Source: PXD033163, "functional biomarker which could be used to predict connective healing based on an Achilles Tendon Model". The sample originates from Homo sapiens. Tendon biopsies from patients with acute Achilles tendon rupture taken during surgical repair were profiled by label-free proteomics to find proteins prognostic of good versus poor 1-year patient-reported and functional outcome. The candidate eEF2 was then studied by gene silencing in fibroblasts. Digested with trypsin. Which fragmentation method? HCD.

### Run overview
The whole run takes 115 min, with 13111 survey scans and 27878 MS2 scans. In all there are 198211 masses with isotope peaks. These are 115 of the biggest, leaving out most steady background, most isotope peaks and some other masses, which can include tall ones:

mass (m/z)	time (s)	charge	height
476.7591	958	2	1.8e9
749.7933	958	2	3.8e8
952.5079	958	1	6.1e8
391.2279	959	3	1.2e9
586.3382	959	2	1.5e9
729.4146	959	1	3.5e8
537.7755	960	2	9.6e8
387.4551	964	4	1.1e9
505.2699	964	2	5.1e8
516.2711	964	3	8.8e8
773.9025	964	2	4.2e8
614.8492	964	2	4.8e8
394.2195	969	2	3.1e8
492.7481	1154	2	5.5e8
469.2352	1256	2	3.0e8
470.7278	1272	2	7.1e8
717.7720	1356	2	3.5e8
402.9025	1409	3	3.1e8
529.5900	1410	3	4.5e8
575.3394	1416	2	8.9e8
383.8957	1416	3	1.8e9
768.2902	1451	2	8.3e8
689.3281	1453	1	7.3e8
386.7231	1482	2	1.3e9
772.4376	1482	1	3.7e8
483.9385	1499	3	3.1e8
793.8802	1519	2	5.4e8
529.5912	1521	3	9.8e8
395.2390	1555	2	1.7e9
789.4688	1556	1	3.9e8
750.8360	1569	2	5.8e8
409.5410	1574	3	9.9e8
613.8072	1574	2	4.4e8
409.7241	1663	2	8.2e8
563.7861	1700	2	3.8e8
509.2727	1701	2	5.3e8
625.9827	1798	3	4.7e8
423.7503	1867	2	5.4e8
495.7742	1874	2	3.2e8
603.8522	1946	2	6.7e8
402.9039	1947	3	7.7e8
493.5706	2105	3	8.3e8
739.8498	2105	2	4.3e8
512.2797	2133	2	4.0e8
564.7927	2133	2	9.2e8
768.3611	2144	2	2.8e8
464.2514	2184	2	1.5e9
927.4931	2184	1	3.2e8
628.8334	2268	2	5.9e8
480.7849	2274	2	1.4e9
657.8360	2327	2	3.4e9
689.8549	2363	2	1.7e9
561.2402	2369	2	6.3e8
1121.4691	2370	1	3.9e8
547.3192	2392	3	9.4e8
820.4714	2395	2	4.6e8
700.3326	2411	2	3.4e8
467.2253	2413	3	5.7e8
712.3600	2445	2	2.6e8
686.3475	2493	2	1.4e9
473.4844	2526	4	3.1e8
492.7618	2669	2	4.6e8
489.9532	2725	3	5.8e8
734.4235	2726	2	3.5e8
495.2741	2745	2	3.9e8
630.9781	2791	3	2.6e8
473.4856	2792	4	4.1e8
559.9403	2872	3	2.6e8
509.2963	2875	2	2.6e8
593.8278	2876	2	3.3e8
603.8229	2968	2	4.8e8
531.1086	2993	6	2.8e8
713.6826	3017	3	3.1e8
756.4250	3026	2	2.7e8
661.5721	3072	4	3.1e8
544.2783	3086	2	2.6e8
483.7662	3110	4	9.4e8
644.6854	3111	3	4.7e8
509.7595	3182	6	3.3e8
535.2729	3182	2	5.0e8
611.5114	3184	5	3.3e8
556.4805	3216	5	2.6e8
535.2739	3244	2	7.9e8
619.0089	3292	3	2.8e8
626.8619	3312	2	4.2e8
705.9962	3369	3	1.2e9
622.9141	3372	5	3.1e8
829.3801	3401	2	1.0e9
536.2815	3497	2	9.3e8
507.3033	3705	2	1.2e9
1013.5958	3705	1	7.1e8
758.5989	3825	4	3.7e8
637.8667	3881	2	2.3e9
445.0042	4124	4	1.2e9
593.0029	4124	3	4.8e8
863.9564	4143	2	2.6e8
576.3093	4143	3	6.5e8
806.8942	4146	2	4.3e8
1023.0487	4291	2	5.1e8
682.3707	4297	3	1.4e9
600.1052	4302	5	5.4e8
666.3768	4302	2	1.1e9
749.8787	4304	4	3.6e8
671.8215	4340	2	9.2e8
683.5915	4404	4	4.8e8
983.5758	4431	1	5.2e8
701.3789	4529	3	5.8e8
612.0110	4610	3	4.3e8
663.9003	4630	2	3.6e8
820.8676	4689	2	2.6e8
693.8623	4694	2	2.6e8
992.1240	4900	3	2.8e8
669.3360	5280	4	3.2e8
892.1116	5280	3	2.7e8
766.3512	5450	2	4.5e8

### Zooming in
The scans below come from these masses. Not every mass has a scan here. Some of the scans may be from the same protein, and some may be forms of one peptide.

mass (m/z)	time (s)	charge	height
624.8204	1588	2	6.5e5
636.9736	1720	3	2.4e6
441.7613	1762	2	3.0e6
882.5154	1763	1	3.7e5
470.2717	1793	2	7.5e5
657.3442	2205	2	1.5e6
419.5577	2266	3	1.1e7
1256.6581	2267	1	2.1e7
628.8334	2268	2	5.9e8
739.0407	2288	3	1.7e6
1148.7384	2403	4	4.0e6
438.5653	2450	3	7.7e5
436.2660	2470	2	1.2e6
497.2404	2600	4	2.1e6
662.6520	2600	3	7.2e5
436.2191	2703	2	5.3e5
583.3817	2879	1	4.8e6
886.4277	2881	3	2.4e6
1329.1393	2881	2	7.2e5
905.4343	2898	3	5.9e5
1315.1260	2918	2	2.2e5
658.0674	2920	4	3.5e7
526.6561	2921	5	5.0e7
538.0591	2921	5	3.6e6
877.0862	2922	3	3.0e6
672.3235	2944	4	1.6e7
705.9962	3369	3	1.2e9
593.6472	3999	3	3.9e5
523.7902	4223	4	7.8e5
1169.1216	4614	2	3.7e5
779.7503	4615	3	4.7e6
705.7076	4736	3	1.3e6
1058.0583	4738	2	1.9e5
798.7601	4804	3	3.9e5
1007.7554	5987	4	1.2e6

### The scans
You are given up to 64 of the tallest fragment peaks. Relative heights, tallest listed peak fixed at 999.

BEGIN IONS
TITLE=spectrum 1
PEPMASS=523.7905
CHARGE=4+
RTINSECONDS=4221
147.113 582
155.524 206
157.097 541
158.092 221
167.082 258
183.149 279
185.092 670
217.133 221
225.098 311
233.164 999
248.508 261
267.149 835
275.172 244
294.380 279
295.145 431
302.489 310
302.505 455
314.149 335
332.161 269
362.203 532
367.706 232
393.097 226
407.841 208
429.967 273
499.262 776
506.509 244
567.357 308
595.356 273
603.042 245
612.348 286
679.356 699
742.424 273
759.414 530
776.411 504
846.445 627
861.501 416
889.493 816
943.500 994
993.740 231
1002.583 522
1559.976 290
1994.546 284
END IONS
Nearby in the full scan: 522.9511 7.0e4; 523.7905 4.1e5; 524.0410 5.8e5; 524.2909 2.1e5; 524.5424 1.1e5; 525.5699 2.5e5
Top hit: FFIRDPILFPSFIHSQK
Est. probability: 0.99
Protein: Catalase (CAT, P04040)
Interpreted peaks: {"y1": 147.113, "internal PS-CO": 157.097, "internal PS-H2O": 167.082, "internal PS": 185.092, "internal HS": 225.098, "a2": 267.149, "y2": 275.172, "b2": 295.145, "internal FPS-H2O": 314.149, "internal FPS": 332.161, "y3": 362.203, "y4": 499.262, "y5": 612.348, "b5": 679.356, "y6": 759.414, "b6": 776.411, "y7": 846.445, "a7": 861.501, "b7": 889.493, "y8": 943.500, "b8": 1002.583}

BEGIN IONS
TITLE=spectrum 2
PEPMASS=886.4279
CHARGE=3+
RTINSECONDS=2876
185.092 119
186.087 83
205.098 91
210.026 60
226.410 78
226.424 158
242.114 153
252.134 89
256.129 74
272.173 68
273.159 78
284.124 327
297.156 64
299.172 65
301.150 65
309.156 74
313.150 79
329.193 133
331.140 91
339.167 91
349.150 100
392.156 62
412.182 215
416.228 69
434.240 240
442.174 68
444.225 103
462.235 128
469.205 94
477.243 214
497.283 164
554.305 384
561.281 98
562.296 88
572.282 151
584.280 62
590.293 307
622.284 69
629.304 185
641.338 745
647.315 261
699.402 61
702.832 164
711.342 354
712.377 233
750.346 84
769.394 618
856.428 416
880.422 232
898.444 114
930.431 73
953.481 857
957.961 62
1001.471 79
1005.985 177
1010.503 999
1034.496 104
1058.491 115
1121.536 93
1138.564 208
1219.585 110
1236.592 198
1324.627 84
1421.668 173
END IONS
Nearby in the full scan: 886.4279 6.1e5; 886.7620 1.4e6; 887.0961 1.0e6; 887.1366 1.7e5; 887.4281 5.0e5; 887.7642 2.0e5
Top hit: GFSGLQGPPGPPGSPGEQGPSGASGPAGPR
Est. probability: 0.99
Protein: Collagen alpha-1(I) chain (COL1A1, P02452)
Interpreted peaks: {"internal SP": 185.092, "internal QG": 186.087, "b2": 205.098, "internal PGS": 242.114, "internal GPP": 252.134, "y2": 272.173, "internal PGE": 284.124, "internal GLQ": 299.172, "internal GPPG": 309.156, "internal PSGA": 313.150, "y3": 329.193, "b4-H2O": 331.140, "internal PPGS": 339.167, "b4": 349.150, "internal PGEQ": 412.182, "a5": 434.240, "b5-H2O": 444.225, "b5": 462.235, "internal PGEQG": 469.205, "y11²⁺": 477.243, "y5": 497.283, "y6": 554.305, "a6": 562.296, "b6-H2O": 572.282, "b6": 590.293, "b7-H2O": 629.304, "y7": 641.338, "b7": 647.315, "y16-NH3²⁺": 702.832, "y16²⁺": 711.342, "y8": 712.377, "y9": 769.394, "y10": 856.428, "y20²⁺": 880.422, "b10": 898.444, "y11": 953.481, "y23²⁺": 1005.985, "y12": 1010.503, "y24²⁺": 1034.496, "y13-NH3": 1121.536, "y13": 1138.564, "b14-NH3": 1219.585, "b14": 1236.592, "y15": 1324.627, "y16": 1421.668}

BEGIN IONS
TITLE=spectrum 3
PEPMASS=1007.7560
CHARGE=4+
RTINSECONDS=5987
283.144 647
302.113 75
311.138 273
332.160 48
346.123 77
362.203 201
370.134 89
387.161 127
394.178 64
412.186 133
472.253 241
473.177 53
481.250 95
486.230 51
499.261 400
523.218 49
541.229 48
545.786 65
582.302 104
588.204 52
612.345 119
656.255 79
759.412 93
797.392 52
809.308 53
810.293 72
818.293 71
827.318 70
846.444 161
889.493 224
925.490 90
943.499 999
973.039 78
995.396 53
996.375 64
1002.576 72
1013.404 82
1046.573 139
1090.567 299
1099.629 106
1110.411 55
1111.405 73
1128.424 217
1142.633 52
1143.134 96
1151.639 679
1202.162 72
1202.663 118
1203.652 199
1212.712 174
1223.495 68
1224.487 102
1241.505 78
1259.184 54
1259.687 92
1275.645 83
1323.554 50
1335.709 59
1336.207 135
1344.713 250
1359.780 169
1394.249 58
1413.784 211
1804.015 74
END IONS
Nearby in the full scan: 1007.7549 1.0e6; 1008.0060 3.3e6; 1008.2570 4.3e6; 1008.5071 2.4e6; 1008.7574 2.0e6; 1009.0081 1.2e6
Relative to scan 1, the neutral mass is about 1935.86 Da heavier. Shared peaks include that scan's y3, y4, y5, y6, y7 and y8.
Top hit: FYTEDGNWDLVGNNTPIFFIRDPILFPSFIHSQK
Est. probability: 0.99
Protein: Catalase (CAT, P04040)
Interpreted peaks: {"a2": 283.144, "internal WD": 302.113, "b2": 311.138, "internal FPS": 332.160, "internal TED": 346.123, "y3": 362.203, "internal GNNT": 387.161, "b3-H2O": 394.178, "b3": 412.186, "y8²⁺": 472.253, "internal DGNW": 473.177, "y4-H2O": 481.250, "y4": 499.261, "b4-H2O": 523.218, "b4": 541.229, "y9²⁺": 545.786, "internal PSFIH": 582.302, "y5": 612.345, "b5": 656.255, "y6": 759.412, "b7-H2O": 809.308, "b7-NH3": 810.293, "b7": 827.318, "y7": 846.444, "y8-H2O": 925.490, "y8": 943.499, "y16²⁺": 973.039, "b8-H2O": 995.396, "b8-NH3": 996.375, "b8": 1013.404, "y17²⁺": 1046.573, "y9": 1090.567, "b9-H2O": 1110.411, "b9-NH3": 1111.405, "b9": 1128.424, "y19-H2O²⁺": 1142.633, "y19-NH3²⁺": 1143.134, "y19²⁺": 1151.639, "y20²⁺": 1202.162, "y20²⁺+i": 1202.663, "y10": 1203.652, "b10-H2O": 1223.495, "b10-NH3": 1224.487, "b10": 1241.505, "y21²⁺": 1259.184, "y21²⁺+i": 1259.687, "b11-NH3": 1323.554, "y23-H2O²⁺": 1335.709, "y23-NH3²⁺": 1336.207, "y23²⁺": 1344.713, "y24²⁺": 1394.249, "y12": 1413.784}

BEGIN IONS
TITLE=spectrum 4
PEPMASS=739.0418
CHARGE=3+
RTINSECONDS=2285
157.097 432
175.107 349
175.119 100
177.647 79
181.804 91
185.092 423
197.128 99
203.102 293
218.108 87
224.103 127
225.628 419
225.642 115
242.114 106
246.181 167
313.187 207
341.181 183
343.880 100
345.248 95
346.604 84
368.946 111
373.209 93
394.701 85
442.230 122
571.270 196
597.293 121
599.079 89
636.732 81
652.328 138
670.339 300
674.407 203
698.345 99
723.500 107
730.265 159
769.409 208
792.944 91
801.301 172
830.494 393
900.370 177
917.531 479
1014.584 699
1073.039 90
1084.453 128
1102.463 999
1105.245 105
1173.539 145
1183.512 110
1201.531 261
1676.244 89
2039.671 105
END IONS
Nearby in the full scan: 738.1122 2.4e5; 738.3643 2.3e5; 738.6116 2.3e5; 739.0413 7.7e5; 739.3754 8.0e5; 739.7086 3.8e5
Top hit: TTVASHTSDSDVPSGVTEVVVK
Est. probability: 0.99
Protein: Clusterin (CLU, P10909)
Interpreted peaks: {"internal GV": 157.097, "a2": 175.107, "b2-H2O": 185.092, "internal VP": 197.128, "b2": 203.102, "internal PSG-H2O": 224.103, "internal PSG": 242.114, "y2": 246.181, "internal VPSG": 341.181, "y3": 345.248, "b4": 373.209, "b5-H2O": 442.230, "internal PSGVTE": 571.270, "b6": 597.293, "y6": 674.407, "b7": 698.345, "y8": 830.494, "y9": 917.531, "y10": 1014.584, "b11-H2O": 1084.453, "b11": 1102.463, "a12": 1173.539, "b12-H2O": 1183.512, "b12": 1201.531}

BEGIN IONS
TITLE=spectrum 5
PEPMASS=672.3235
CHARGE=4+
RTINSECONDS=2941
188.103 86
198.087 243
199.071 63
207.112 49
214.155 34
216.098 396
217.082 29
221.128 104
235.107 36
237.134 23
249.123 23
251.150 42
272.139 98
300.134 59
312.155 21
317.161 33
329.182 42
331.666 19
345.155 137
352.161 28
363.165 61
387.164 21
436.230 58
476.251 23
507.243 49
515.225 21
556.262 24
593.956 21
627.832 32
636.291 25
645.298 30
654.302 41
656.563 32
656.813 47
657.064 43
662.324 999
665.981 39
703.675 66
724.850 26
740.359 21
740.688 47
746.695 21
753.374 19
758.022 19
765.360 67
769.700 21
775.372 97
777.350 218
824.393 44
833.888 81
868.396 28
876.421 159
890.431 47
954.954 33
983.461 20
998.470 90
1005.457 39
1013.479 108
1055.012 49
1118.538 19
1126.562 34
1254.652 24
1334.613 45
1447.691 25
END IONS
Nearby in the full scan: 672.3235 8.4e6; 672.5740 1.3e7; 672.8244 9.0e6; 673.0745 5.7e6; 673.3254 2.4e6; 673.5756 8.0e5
Top hit: [Carbamidomethyl]-GTFSQLSELHC[Carbamidomethyl]DKLHVDPENFR
Est. probability: 0.70
Protein: Hemoglobin subunit delta (HBD, P02042) (or a close relative), if the peptide is right
Interpreted peaks: {"a2": 188.103, "b2-H2O": 198.087, "internal SE-H2O": 199.071, "internal FS-CO": 207.112, "b2": 216.098, "internal SE": 217.082, "internal TF-CO": 221.128, "internal FS": 235.107, "internal HV": 237.134, "internal TF": 249.123, "internal LH": 251.150, "internal VDP": 312.155, "internal SQL": 329.182, "y5²⁺": 331.666, "b3-H2O": 345.155, "internal HVD": 352.161, "b3": 363.165, "y3": 436.230, "internal FSQL": 476.251, "y8²⁺": 507.243, "y13³⁺": 556.262, "y14³⁺": 593.956, "y10²⁺": 627.832, "y5-NH3": 645.298, "y5": 662.324, "y16³⁺": 665.981, "y17³⁺": 703.675, "y12²⁺": 765.360, "y19³⁺": 775.372, "y6": 777.350, "y20³⁺": 824.393, "y13²⁺": 833.888, "y7": 876.421, "y14²⁺": 890.431, "y15²⁺": 954.954, "y16²⁺": 998.470, "y8": 1013.479, "y17²⁺": 1055.012, "y9": 1126.562, "y10": 1254.652}

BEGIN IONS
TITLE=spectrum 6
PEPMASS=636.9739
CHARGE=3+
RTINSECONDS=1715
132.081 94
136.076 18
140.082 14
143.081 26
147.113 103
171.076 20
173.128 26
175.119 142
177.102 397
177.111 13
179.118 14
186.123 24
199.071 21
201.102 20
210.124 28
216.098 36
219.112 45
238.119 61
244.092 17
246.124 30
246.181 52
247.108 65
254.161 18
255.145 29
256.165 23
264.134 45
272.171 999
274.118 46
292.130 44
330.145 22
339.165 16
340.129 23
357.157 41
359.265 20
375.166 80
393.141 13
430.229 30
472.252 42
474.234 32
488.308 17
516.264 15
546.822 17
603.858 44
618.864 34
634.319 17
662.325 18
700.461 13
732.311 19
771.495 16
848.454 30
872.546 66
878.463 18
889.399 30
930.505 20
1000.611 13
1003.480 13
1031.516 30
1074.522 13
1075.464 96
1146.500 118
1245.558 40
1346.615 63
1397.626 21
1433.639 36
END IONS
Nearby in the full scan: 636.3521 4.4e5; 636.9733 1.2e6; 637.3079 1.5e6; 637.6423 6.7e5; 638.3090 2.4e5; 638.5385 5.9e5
Top hit: [Carbamidomethyl]-FSTVAGESGSADTVRDPR
Est. probability: 0.40
Protein: Catalase (CAT, P04040), if the peptide is right
Interpreted peaks: {"y1": 175.119, "a1": 177.102, "internal GSA": 216.098, "y2-H2O": 254.161, "y2-NH3": 255.145, "a2": 264.134, "y2": 272.171, "b2-H2O": 274.118, "b2": 292.130, "b3-H2O": 375.166, "internal DTVR": 472.252, "b4-H2O": 474.234, "y13": 1346.615}

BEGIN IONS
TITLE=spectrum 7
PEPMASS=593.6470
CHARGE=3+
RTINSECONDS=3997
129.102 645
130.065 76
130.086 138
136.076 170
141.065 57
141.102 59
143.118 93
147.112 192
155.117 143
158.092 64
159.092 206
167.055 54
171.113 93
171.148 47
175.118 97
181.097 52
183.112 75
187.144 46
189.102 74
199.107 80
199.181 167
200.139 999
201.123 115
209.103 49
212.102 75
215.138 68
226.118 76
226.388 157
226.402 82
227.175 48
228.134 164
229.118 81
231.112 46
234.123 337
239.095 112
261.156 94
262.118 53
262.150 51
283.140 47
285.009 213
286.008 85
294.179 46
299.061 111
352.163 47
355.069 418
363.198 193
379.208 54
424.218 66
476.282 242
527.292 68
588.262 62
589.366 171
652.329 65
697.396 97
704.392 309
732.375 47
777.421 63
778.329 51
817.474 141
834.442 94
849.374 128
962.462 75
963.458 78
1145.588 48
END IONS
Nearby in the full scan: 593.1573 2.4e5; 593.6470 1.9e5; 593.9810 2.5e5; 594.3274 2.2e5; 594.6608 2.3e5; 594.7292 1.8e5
Top hit: [Carbamidomethyl]-GFGSDKEAILDIITSR
Est. probability: 0.55
Not ruled out: GFGSDK[Carbamidomethyl]EAILDIITSR (0.05)
The site of the modification is ambiguous.
Protein: Annexin A6 (ANXA6, P08133), if the peptide is right
Interpreted peaks, taking the likeliest candidate: {"y1-NH3": 158.092, "y1": 175.118, "a2": 234.123, "b2": 262.118, "y2": 262.150, "y3": 363.198, "y4": 476.282, "y5": 589.366, "b12²⁺": 652.329, "y6": 704.392, "b7": 778.329, "y7": 817.474, "b8": 849.374, "b9": 962.462, "b9+i": 963.458}

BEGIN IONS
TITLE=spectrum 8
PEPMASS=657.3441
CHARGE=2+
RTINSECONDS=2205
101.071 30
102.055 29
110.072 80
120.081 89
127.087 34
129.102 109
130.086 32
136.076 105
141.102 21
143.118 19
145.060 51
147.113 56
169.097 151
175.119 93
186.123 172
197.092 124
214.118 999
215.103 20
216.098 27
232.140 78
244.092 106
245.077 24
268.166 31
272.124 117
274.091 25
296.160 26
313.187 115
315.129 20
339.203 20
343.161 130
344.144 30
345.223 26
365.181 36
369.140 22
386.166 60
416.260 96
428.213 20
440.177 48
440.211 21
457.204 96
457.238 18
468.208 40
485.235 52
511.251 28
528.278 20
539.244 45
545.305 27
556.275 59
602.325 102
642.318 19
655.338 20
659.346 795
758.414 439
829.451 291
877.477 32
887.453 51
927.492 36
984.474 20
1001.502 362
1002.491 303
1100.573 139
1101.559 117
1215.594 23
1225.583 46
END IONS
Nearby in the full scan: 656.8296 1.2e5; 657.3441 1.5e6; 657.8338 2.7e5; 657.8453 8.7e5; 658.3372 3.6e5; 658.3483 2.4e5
Top hit: VNVD[Carbamidomethyl]AVGGEALGR
Est. probability: 0.90
Protein: Hemoglobin subunit delta (HBD, P02042) (or a close relative)
Interpreted peaks: {"Imm-E": 102.055, "y1": 175.119, "a2": 186.123, "b2-NH3": 197.092, "b2": 214.118, "internal D[Carbamidomethyl]A-CO": 216.098, "y2": 232.140, "internal D[Carbamidomethyl]A": 244.092, "internal VD[Carbamidomethyl]": 272.124, "b3-NH3": 296.160, "b3": 313.187, "internal GGEA": 315.129, "internal VD[Carbamidomethyl]A": 343.161, "y3": 345.223, "internal NVD[Carbamidomethyl]": 386.166, "y4": 416.260, "internal NVD[Carbamidomethyl]A": 457.204, "a4": 457.238, "b4-NH3": 468.208, "b4": 485.235, "y5-NH3": 528.278, "b5-NH3": 539.244, "y5": 545.305, "b5": 556.275, "y6": 602.325, "y7-NH3": 642.318, "b6": 655.338, "y7": 659.346, "y8": 758.414, "y9": 829.451, "y10-NH3": 984.474, "y10": 1001.502, "y11": 1100.573}

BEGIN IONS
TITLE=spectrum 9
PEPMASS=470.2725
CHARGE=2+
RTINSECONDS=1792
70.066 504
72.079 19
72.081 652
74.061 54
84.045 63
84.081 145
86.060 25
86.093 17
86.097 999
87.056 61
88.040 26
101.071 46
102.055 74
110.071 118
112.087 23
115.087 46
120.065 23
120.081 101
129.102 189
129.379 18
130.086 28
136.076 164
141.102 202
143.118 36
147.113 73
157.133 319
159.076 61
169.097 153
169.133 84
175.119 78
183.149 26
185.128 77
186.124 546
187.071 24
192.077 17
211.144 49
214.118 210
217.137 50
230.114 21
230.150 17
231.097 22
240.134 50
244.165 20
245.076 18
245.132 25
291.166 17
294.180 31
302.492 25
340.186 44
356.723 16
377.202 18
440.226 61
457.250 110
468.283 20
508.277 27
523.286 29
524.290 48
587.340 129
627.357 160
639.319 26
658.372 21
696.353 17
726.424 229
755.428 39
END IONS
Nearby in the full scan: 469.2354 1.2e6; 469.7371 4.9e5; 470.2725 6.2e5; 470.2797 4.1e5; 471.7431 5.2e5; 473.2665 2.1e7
Top hit: [Carbamidomethyl]-GVVGLPGQR
Est. probability: 0.30
Protein: Collagen alpha-1(I) chain (COL1A1, P02452), if the peptide is right
Interpreted peaks: {"Imm-P": 70.066, "Imm-V": 72.081, "Imm-Q-NH3": 84.045, "Imm-L/I": 86.097, "a1": 87.056, "Imm-Q": 101.071, "Imm-R-NH3": 112.087, "y1": 175.119, "internal LP-CO": 183.149, "a2": 186.124, "internal LP": 211.144, "b2": 214.118, "y4-NH3": 440.226, "y4": 457.250, "y6": 627.357, "y7": 726.424}

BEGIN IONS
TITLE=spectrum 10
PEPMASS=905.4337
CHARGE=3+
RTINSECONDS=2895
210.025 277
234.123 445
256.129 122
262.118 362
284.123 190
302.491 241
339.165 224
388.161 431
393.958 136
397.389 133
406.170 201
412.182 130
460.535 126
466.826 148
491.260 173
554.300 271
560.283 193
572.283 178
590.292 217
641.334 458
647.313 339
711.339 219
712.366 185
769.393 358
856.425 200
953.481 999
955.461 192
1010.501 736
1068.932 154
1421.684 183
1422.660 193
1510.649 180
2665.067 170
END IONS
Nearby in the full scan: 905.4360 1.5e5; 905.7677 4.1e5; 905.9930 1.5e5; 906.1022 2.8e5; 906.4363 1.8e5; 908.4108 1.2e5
Top hit: [Carbamidomethyl]-GFSGLQGPPGPPGSPGEQGPSGASGPAGPR
Est. probability: 0.40
Protein: Collagen alpha-1(I) chain (COL1A1, P02452), if the peptide is right
Interpreted peaks: {"a2": 234.123, "b2": 262.118, "internal PGE": 284.123, "internal PPGS": 339.165, "b4-H2O": 388.161, "b4": 406.170, "internal PGEQ": 412.182, "y6": 554.300, "y7": 641.334, "b6": 647.313, "y16²⁺": 711.339, "y8": 712.366, "y9": 769.393, "y10": 856.425, "y11": 953.481, "b10": 955.461, "y12": 1010.501, "y16": 1421.684}

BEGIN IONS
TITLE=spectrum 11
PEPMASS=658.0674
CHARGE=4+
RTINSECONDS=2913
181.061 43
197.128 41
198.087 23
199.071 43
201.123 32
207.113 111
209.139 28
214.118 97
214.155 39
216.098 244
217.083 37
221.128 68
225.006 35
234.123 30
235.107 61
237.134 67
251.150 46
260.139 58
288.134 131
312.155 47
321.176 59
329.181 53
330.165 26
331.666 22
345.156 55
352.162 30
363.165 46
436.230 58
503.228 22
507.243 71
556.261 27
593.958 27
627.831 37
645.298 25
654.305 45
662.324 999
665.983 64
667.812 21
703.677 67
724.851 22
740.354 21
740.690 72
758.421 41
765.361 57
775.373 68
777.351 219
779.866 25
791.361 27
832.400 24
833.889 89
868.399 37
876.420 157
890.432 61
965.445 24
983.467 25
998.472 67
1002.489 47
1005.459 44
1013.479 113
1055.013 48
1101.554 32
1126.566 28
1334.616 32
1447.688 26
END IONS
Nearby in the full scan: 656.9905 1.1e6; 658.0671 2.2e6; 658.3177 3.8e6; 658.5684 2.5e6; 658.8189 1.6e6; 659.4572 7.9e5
Top hit: GTFSQLSELHC[Carbamidomethyl]DKLHVDPENFR
Est. probability: 0.99
Protein: Hemoglobin subunit delta (HBD, P02042) (or a close relative)
Interpreted peaks: {"internal SQ-H2O": 198.087, "internal SE-H2O": 199.071, "internal LS": 201.123, "internal FS-CO": 207.113, "internal HV-CO": 209.139, "internal SQ": 216.098, "internal SE": 217.083, "internal FS": 235.107, "internal HV": 237.134, "internal LH": 251.150, "b3-H2O": 288.134, "internal VDP": 312.155, "internal SQL": 329.181, "internal LSE": 330.165, "y5²⁺": 331.666, "internal FSQ-H2O": 345.156, "internal HVD": 352.162, "internal FSQ": 363.165, "y3": 436.230, "b5-H2O": 503.228, "y8²⁺": 507.243, "y13³⁺": 556.261, "y14³⁺": 593.958, "y10²⁺": 627.831, "y5-NH3": 645.298, "y5": 662.324, "y16³⁺": 665.983, "y17³⁺": 703.677, "y12²⁺": 765.361, "y19³⁺": 775.373, "y6": 777.351, "y13²⁺": 833.889, "y7": 876.420, "y14²⁺": 890.432, "y16²⁺": 998.472, "y8": 1013.479, "y17²⁺": 1055.013, "y9": 1126.566}

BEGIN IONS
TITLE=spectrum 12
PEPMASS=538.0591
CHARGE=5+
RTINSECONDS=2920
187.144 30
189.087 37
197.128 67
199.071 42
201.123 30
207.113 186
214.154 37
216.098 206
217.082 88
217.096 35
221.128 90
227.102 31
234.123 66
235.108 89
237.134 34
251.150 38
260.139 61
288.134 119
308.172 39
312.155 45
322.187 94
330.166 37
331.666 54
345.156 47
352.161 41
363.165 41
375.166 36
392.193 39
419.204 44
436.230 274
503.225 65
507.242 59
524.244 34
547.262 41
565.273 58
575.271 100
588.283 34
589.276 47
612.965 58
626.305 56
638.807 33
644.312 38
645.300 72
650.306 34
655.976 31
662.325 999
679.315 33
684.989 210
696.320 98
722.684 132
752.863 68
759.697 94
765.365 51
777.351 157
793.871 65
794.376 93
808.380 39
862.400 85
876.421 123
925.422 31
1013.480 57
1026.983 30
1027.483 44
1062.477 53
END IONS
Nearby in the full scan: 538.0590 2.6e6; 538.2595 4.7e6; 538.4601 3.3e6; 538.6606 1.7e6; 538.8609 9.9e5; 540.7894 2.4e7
Top hit: GTFSQLSELH[Carbamidomethyl]C[Carbamidomethyl]DKLHVDPENFR
Est. probability: 0.30
Not ruled out: GTFSQLSELHC[Carbamidomethyl]DK[Carbamidomethyl]LHVDPENFR (0.25); GTFSQLSELHC[Carbamidomethyl]D[Carbamidomethyl]KLHVDPENFR (0.15); [Carbamidomethyl]-GTFSQLSELHC[Carbamidomethyl]DKLHVDPENFR (0.05)
The site of the modification is ambiguous.
Protein: Hemoglobin subunit delta (HBD, P02042) (or a close relative), if the peptide is right
Interpreted peaks, taking the likeliest candidate: {"internal SE-CO": 189.087, "internal SE-H2O": 199.071, "internal LS": 201.123, "internal FS-CO": 207.113, "internal SQ": 216.098, "internal SE": 217.082, "internal FS-H2O": 217.096, "internal PE": 227.102, "internal FS": 235.108, "internal HV": 237.134, "internal LH": 251.150, "b3-H2O": 288.134, "internal LH[Carbamidomethyl]": 308.172, "internal VDP": 312.155, "y2": 322.187, "internal LSE": 330.166, "y5²⁺": 331.666, "internal FSQ-H2O": 345.156, "internal HVD": 352.161, "internal FSQ": 363.165, "b4-H2O": 375.166, "y3-NH3": 419.204, "y3": 436.230, "b5-H2O": 503.225, "y8²⁺": 507.242, "internal SELH[Carbamidomethyl]": 524.244, "y4-H2O": 547.262, "y4": 565.273, "y13³⁺": 575.271, "y14³⁺": 612.965, "y5-H2O": 644.312, "y5-NH3": 645.300, "y15³⁺": 655.976, "y5": 662.325, "y16³⁺": 684.989, "y17³⁺": 722.684, "y12²⁺": 765.365, "y6": 777.351, "y19³⁺": 794.376, "y13²⁺": 862.400, "y7": 876.421, "y8": 1013.480, "y16²⁺": 1026.983, "y16²⁺+i": 1027.483}

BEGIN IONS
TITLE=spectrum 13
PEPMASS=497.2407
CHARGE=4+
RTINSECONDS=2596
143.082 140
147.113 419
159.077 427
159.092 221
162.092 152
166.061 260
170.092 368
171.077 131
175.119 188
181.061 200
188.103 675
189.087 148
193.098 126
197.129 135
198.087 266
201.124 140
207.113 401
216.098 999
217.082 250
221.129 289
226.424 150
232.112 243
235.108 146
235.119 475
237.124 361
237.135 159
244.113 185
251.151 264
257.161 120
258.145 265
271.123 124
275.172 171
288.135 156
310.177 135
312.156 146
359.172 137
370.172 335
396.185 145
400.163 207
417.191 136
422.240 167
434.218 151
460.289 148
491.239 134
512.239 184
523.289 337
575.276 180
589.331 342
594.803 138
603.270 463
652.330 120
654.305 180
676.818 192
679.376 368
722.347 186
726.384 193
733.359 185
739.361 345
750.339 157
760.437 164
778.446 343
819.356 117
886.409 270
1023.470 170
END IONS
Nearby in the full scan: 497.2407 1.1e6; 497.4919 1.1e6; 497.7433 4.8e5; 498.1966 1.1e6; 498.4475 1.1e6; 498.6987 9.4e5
Relative to scan 11, the neutral mass is about 643.31 Da lighter. Moved by the same mass, divided by the ion's charge: scan 11's y8 to 370.172 (y3 here), y13²⁺ to 512.239 (y8²⁺ here), y16²⁺ to 676.818 (y11²⁺ here), y17²⁺ to 733.359 (y12²⁺ here).
Top hit: GTFSQLSELHC[Carbamidomethyl]DKLHVD
Est. probability: 0.90
Protein: Hemoglobin subunit delta (HBD, P02042) (or a close relative)
Interpreted peaks: {"b2": 159.077, "b3-H2O": 288.135, "y3": 370.172, "y8²⁺": 512.239, "y11²⁺": 676.818, "y6": 726.384, "y12²⁺": 733.359, "y7": 886.409, "y8": 1023.470}

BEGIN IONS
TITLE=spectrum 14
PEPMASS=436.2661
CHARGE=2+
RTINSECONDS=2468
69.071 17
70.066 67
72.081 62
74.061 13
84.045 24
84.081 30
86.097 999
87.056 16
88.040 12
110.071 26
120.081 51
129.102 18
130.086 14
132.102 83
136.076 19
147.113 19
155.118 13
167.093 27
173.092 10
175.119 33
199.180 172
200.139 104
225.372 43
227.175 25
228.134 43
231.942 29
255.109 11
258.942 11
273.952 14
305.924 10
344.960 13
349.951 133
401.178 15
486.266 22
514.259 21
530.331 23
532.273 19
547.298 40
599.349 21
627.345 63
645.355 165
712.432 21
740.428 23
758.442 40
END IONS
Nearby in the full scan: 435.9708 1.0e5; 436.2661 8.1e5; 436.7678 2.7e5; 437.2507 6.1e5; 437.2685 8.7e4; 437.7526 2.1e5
Top hit: LIDREII
Est. probability: 0.85
Protein: NADH-cytochrome b5 reductase 3 (CYB5R3, P00387)
Interpreted peaks: {"Imm-E-H2O": 84.045, "Imm-L/I": 86.097, "Imm-D": 88.040, "y1": 132.102, "a2": 199.180, "b2": 227.175, "internal DRE": 401.178, "internal IDRE": 514.259, "y4": 530.331, "a5": 599.349, "b5": 627.345, "y5": 645.355, "a6": 712.432, "b6": 740.428, "y6": 758.442}

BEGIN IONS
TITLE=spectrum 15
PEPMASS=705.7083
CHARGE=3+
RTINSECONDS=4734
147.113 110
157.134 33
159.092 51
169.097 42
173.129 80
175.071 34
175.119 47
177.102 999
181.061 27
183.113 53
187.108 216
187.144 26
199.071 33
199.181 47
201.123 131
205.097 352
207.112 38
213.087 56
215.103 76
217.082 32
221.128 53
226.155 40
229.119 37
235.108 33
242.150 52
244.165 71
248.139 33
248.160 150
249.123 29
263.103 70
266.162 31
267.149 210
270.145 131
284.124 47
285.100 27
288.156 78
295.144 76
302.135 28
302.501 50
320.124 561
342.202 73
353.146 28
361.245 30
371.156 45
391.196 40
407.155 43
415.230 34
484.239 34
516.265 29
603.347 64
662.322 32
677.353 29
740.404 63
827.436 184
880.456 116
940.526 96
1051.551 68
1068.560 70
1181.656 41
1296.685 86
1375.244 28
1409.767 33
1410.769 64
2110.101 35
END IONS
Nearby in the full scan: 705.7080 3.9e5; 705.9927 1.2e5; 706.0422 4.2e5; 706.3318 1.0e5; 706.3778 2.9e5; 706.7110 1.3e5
Top hit: GFDVSSILDLQLSHNQLTK
Est. probability: 0.99
Protein: Keratocan (KERA, O60938)
Interpreted peaks: {"y1": 147.113, "internal VS-H2O": 169.097, "internal SI-CO": 173.129, "internal SS": 175.071, "a2": 177.102, "internal SI-H2O": 183.113, "internal VS": 187.108, "internal SI": 201.123, "b2": 205.097, "internal DV": 215.103, "internal LD": 229.119, "internal FD-CO": 235.108, "internal LQ": 242.150, "y2": 248.160, "internal FD": 263.103, "internal SSI-H2O": 270.145, "internal DVS-H2O": 284.124, "internal SSI": 288.156, "internal DVS": 302.135, "b3": 320.124, "internal ILD": 342.202, "y3": 361.245, "y5": 603.347, "y6": 740.404, "y7": 827.436, "y8": 940.526, "y9-NH3": 1051.551, "y10": 1181.656, "y11": 1296.685, "y12": 1409.767}

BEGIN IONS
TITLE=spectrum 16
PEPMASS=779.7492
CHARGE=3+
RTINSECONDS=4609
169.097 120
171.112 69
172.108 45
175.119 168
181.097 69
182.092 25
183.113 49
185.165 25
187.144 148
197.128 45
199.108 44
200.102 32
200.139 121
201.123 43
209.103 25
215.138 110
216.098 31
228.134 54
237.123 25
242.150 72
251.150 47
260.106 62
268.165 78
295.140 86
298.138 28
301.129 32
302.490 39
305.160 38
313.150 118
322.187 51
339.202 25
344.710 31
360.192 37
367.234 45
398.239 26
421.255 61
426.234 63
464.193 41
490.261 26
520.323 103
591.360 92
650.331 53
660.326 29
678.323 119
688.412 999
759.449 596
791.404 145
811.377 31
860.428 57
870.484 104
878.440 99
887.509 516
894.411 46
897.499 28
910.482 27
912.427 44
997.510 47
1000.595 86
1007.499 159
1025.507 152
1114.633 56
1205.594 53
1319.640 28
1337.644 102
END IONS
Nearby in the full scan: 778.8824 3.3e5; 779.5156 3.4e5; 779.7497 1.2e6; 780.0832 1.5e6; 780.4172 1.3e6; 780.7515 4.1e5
Top hit: ITYYHLSFPTNIQAPAVVFR
Est. probability: 0.99
Protein: Isoform C of Fibulin-1 (FBLN1, P23142-4)
Interpreted peaks: {"internal AP": 169.097, "internal AV": 171.112, "internal QA-CO": 172.108, "y1": 175.119, "internal PT-H2O": 181.097, "internal LS-H2O": 183.113, "a2": 187.144, "b2-H2O": 197.128, "internal PT": 199.108, "internal QA": 200.102, "internal NI-CO": 200.139, "internal LS": 201.123, "b2": 215.138, "internal TN": 216.098, "internal NI": 228.134, "internal IQ": 242.150, "internal HL": 251.150, "internal PAV": 268.165, "internal PTN-H2O": 295.140, "internal YH": 301.129, "y2-NH3": 305.160, "internal PTN": 313.150, "y2": 322.187, "internal APAV": 339.202, "y6²⁺": 344.710, "b3-H2O": 360.192, "internal PAVV": 367.234, "y3": 421.255, "internal PTNI": 426.234, "internal YYH": 464.193, "y4": 520.323, "y5": 591.360, "a5": 650.331, "b5": 678.323, "y6": 688.412, "y7": 759.449, "b6": 791.404, "b7-H2O": 860.428, "y8-NH3": 870.484, "b7": 878.440, "y8": 887.509, "a8": 997.510, "y9": 1000.595, "b8-H2O": 1007.499, "b8": 1025.507, "y10": 1114.633, "b10-H2O": 1205.594, "b11-H2O": 1319.640, "b11": 1337.644}

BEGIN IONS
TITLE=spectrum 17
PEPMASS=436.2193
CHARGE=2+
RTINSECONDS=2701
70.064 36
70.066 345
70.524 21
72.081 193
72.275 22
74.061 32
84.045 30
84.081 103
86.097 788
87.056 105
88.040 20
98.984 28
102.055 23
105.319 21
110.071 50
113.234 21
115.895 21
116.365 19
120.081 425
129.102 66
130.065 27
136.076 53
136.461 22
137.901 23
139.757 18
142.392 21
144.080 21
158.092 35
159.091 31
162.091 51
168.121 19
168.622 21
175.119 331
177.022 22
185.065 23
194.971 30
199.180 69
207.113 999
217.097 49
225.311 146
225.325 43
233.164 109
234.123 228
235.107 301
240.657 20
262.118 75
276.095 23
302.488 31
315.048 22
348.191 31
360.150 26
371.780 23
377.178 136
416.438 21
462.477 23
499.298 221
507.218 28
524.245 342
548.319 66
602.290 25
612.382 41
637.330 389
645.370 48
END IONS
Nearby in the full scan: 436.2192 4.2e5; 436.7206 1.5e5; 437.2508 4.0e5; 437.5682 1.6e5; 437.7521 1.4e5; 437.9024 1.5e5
Top hit: SFLFSDR
Est. probability: 0.85
Protein: Catalase (CAT, P04040)
Interpreted peaks: {"Imm-L/I": 86.097, "Imm-D": 88.040, "Imm-F": 120.081, "y1-NH3": 158.092, "y1": 175.119, "a2": 207.113, "b2-H2O": 217.097, "b2": 235.107, "b3": 348.191, "y3-NH3": 360.150, "y3": 377.178, "y4-NH3": 507.218, "y4": 524.245, "y5": 637.330}

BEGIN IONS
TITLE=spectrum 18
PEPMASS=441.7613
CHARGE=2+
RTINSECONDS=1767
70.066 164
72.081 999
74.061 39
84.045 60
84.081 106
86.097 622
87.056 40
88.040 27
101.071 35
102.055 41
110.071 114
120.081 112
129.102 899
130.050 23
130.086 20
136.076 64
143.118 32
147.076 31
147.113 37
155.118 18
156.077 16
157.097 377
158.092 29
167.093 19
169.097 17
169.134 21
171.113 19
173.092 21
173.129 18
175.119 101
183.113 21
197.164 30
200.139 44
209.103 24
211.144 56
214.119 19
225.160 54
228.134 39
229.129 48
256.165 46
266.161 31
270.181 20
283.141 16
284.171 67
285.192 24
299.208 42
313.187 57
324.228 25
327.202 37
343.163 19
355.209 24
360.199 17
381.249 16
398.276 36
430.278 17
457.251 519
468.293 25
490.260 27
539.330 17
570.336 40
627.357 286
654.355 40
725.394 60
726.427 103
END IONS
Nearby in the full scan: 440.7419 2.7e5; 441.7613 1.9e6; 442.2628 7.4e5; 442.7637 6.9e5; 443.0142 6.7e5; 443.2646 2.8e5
Top hit: GVVGLPGQR
Est. probability: 0.99
Protein: Collagen alpha-1(I) chain (COL1A1, P02452)
Interpreted peaks: {"Imm-P": 70.066, "Imm-V": 72.081, "Imm-Q-NH3": 84.045, "Imm-L/I": 86.097, "Imm-Q": 101.071, "a2": 129.102, "internal GL-CO": 143.118, "b2": 157.097, "y1-NH3": 158.092, "internal GL": 171.113, "y1": 175.119, "internal LP": 211.144, "y4²⁺": 229.129, "b3": 256.165, "internal VGL": 270.181, "internal PGQ": 283.141, "a4": 285.192, "b4": 313.187, "y3": 360.199, "y4": 457.251, "y5": 570.336, "y6": 627.357, "y7": 726.427}

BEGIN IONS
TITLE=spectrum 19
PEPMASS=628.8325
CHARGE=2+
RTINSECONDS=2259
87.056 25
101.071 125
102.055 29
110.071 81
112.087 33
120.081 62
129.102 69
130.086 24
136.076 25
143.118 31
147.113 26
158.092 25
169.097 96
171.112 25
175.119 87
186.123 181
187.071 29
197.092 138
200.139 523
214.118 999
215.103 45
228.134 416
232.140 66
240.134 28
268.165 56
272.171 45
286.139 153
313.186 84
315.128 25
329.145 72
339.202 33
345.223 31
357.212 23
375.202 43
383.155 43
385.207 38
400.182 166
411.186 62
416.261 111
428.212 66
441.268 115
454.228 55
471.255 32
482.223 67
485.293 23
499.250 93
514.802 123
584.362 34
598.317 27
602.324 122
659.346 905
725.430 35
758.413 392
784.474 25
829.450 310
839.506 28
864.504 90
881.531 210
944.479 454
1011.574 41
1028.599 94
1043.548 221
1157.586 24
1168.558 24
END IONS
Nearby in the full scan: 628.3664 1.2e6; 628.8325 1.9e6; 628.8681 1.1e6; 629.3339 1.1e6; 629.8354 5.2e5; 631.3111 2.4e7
Relative to scan 8, the neutral mass is about 57.02 Da lighter. Recurring here: that scan's y1, y2, y3, y4, y6, y7, y8 and y9. Shifted by that mass: that scan's b4 to 428.212, b5 to 499.250, b6 to 598.317, y10 to 944.479, y11 to 1043.548.
Top hit: VNVDAVGGEALGR
Est. probability: 0.99
Protein: Hemoglobin subunit delta (HBD, P02042) (or a close relative)
Interpreted peaks: {"Imm-N": 87.056, "Imm-E": 102.055, "Imm-R-NH3": 112.087, "internal AV-CO": 143.118, "y1-NH3": 158.092, "internal AV": 171.112, "y1": 175.119, "a2": 186.123, "internal DA": 187.071, "b2-NH3": 197.092, "b2": 214.118, "internal VD": 215.103, "internal AVG": 228.134, "y2": 232.140, "internal VDA": 286.139, "b3": 313.186, "internal GGEA": 315.128, "internal NVD": 329.145, "y3": 345.223, "internal VDAV": 385.207, "internal NVDA": 400.182, "b4-NH3": 411.186, "y4": 416.261, "b4": 428.212, "a5": 471.255, "b5-NH3": 482.223, "b5": 499.250, "b6": 598.317, "y6": 602.324, "y7": 659.346, "y8": 758.413, "y9": 829.450, "y10": 944.479, "y11": 1043.548, "y12": 1157.586}

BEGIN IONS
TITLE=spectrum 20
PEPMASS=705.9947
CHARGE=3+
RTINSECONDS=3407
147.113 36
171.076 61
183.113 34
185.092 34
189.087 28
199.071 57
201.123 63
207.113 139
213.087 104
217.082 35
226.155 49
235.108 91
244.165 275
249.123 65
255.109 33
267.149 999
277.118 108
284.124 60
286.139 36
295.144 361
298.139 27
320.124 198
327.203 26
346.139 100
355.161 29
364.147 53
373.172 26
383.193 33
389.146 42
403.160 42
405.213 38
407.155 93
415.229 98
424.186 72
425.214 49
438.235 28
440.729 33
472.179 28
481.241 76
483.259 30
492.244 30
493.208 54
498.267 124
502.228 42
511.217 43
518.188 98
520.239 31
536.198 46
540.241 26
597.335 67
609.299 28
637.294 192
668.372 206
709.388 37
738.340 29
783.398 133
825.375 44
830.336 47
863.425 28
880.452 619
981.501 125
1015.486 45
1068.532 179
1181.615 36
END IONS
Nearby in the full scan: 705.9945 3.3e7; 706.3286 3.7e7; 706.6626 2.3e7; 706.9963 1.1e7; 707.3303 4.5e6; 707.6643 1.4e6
Top hit: none found

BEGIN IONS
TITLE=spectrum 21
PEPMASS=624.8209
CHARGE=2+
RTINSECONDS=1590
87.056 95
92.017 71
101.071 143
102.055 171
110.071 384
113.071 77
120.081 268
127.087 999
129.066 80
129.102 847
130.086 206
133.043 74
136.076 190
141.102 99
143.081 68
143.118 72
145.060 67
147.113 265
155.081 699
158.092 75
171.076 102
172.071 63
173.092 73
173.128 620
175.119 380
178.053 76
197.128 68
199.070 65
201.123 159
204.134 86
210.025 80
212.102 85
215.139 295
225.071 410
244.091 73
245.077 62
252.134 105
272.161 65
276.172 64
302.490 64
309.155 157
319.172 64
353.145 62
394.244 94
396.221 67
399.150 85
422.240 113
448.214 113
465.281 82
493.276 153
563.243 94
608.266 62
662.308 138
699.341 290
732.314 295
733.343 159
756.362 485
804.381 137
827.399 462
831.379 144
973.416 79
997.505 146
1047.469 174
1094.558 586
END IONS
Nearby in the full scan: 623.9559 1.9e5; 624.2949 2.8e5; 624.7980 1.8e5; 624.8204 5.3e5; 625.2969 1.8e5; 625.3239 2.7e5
Top hit: GPPGLAGPPGESGR
Est. probability: 0.99
Protein: Collagen alpha-1(I) chain (COL1A1, P02452)
Interpreted peaks: {"Imm-E": 102.055, "a2": 127.087, "b2": 155.081, "y1-NH3": 158.092, "y1": 175.119, "b3": 252.134, "b4": 309.155, "y3": 319.172, "a5": 394.244, "internal PGLAG": 396.221, "b5": 422.240, "y4": 448.214, "a6": 465.281, "b6": 493.276, "y7": 699.341, "y8": 756.362, "y9": 827.399, "y11": 997.505, "y12": 1094.558}

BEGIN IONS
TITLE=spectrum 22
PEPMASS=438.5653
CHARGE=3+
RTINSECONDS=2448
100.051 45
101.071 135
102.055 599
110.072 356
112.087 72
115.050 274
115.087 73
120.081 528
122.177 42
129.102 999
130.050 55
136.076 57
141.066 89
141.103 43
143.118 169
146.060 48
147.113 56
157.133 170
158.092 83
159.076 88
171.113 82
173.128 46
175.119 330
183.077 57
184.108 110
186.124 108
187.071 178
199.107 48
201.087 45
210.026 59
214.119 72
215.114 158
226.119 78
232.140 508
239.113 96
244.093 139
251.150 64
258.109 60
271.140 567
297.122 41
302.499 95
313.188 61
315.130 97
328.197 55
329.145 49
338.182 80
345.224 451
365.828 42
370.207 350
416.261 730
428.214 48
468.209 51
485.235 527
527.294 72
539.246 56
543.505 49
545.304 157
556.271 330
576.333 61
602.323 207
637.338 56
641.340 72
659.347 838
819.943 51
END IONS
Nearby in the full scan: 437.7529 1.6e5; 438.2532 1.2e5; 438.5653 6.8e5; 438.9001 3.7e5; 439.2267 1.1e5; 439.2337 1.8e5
Same neutral mass as scan 8, at another charge, but 4 min later. A modification may sit on another residue here, which would move the fragments between the two sites. The peaks in common include scan 8's b5, y1, y2, y3, y4, y5, y6 and y7.
Top hit: [Carbamidomethyl]-VNVDAVGGEALGR
Est. probability: 0.75
Protein: Hemoglobin subunit delta (HBD, P02042) (or a close relative), if the peptide is right
Interpreted peaks: {"Imm-E": 102.055, "Imm-R-NH3": 112.087, "internal GG": 115.050, "a1": 129.102, "internal AV-CO": 143.118, "y1-NH3": 158.092, "internal DA-CO": 159.076, "internal AV": 171.113, "y1": 175.119, "internal EA-H2O": 183.077, "internal NV-CO": 186.124, "internal DA": 187.071, "internal EA": 201.087, "internal NV": 214.119, "y2-NH3": 215.114, "y2": 232.140, "internal GGE": 244.093, "internal GEA": 258.109, "b2": 271.140, "internal GGEA": 315.130, "y3-NH3": 328.197, "internal NVD": 329.145, "y3": 345.224, "b3": 370.207, "y4": 416.261, "b4-NH3": 468.209, "b4": 485.235, "y5-H2O": 527.294, "b5-NH3": 539.246, "y5": 545.304, "b5": 556.271, "y6": 602.323, "y7-H2O": 641.340, "y7": 659.347}

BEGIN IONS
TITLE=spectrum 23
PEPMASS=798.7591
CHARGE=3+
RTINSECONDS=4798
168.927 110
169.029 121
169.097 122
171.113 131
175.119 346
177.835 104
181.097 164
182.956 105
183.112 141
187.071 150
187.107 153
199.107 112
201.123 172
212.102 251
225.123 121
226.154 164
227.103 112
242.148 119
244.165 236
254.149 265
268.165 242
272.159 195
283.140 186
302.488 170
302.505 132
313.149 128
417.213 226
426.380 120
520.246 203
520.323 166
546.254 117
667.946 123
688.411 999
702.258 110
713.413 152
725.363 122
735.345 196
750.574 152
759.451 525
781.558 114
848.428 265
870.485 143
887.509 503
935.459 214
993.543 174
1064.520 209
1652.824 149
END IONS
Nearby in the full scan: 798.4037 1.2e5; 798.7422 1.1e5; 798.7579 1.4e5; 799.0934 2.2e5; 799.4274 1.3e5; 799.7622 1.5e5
Compared with scan 16, this peptide measures about 57.03 Da heavier. Shared peaks include that scan's y1, y4, y6, y7 and y8. Shifted by that mass: scan 16's b5 to 735.345, b6 to 848.428, b7 to 935.459.
Top hit: [Carbamidomethyl]-ITYYHLSFPTNIQAPAVVFR
Est. probability: 0.85
Protein: Isoform C of Fibulin-1 (FBLN1, P23142-4)
Interpreted peaks: {"internal AP": 169.097, "b1": 171.113, "y1": 175.119, "internal PT-H2O": 181.097, "internal LS-H2O": 183.112, "internal PT": 199.107, "internal LS": 201.123, "internal IQ": 242.148, "a2": 244.165, "b2-H2O": 254.149, "internal PAV": 268.165, "b2": 272.159, "internal PTN": 313.149, "b3-H2O": 417.213, "y4": 520.323, "y6": 688.411, "b5": 735.345, "y7": 759.451, "b6": 848.428, "y8-NH3": 870.485, "y8": 887.509, "b7": 935.459, "b8-H2O": 1064.520}

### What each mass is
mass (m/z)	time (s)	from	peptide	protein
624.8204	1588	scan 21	GPPGLAGPPGESGR	COL1A1
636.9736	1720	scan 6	[Carbamidomethyl]-FSTVAGESGSADTVRDPR (only a guess)	CAT, if the peptide is right
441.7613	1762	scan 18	GVVGLPGQR	COL1A1
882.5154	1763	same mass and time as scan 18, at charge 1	GVVGLPGQR	COL1A1
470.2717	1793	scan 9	[Carbamidomethyl]-GVVGLPGQR (only a guess)	COL1A1, if the peptide is right
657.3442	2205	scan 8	VNVD[Carbamidomethyl]AVGGEALGR	HBD (or a close relative)
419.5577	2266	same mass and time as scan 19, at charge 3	VNVDAVGGEALGR	HBD (or a close relative)
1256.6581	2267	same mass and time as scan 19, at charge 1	VNVDAVGGEALGR	HBD (or a close relative)
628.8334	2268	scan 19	VNVDAVGGEALGR	HBD (or a close relative)
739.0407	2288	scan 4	TTVASHTSDSDVPSGVTEVVVK	CLU
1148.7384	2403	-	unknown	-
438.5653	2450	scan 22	[Carbamidomethyl]-VNVDAVGGEALGR (uncertain)	HBD (or a close relative), if the peptide is right
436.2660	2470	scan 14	LIDREII	CYB5R3
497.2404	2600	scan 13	GTFSQLSELHC[Carbamidomethyl]DKLHVD	HBD (or a close relative)
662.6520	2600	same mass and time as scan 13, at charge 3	GTFSQLSELHC[Carbamidomethyl]DKLHVD	HBD (or a close relative)
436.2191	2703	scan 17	SFLFSDR	CAT
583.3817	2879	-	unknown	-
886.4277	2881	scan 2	GFSGLQGPPGPPGSPGEQGPSGASGPAGPR	COL1A1
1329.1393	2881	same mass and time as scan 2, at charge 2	GFSGLQGPPGPPGSPGEQGPSGASGPAGPR	COL1A1
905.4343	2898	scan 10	[Carbamidomethyl]-GFSGLQGPPGPPGSPGEQGPSGASGPAGPR (only a guess)	COL1A1, if the peptide is right
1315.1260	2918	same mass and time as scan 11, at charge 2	GTFSQLSELHC[Carbamidomethyl]DKLHVDPENFR	HBD (or a close relative)
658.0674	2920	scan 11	GTFSQLSELHC[Carbamidomethyl]DKLHVDPENFR	HBD (or a close relative)
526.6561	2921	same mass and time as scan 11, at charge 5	GTFSQLSELHC[Carbamidomethyl]DKLHVDPENFR	HBD (or a close relative)
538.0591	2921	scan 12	GTFSQLSELH[Carbamidomethyl]C[Carbamidomethyl]DKLHVDPENFR (only a guess)	HBD (or a close relative), if the peptide is right
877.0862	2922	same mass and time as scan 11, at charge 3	GTFSQLSELHC[Carbamidomethyl]DKLHVDPENFR	HBD (or a close relative)
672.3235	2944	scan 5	[Carbamidomethyl]-GTFSQLSELHC[Carbamidomethyl]DKLHVDPENFR (uncertain)	HBD (or a close relative), if the peptide is right
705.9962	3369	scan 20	unknown	-
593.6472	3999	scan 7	[Carbamidomethyl]-GFGSDKEAILDIITSR (uncertain)	ANXA6, if the peptide is right
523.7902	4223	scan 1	FFIRDPILFPSFIHSQK	CAT
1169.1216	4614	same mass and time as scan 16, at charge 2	ITYYHLSFPTNIQAPAVVFR	FBLN1
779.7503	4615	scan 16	ITYYHLSFPTNIQAPAVVFR	FBLN1
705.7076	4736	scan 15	GFDVSSILDLQLSHNQLTK	KERA
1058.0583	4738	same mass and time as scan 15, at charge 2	GFDVSSILDLQLSHNQLTK	KERA
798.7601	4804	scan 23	[Carbamidomethyl]-ITYYHLSFPTNIQAPAVVFR	FBLN1
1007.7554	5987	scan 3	FYTEDGNWDLVGNNTPIFFIRDPILFPSFIHSQK	CAT

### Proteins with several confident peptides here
- Scans 1, 3 and 17: 3 peptides of Catalase (CAT, P04040). These scans cover residues 136-169 and 197-203 of its 527 residues. Scan 6 may belong here too.
- Scans 2, 18 and 21: 3 peptides of Collagen alpha-1(I) chain (COL1A1, P02452). These scans cover residues 959-967, 1001-1014 and 1112-1141 of its 1464 residues. Scans 9 and 10 may belong here too.
- Scans 8, 11, 13 and 19: 3 peptides of Hemoglobin subunit delta (HBD, P02042). These scans cover residues 19-31 and 84-105 of its 147 residues. Scans 5, 12 and 22 may belong here too.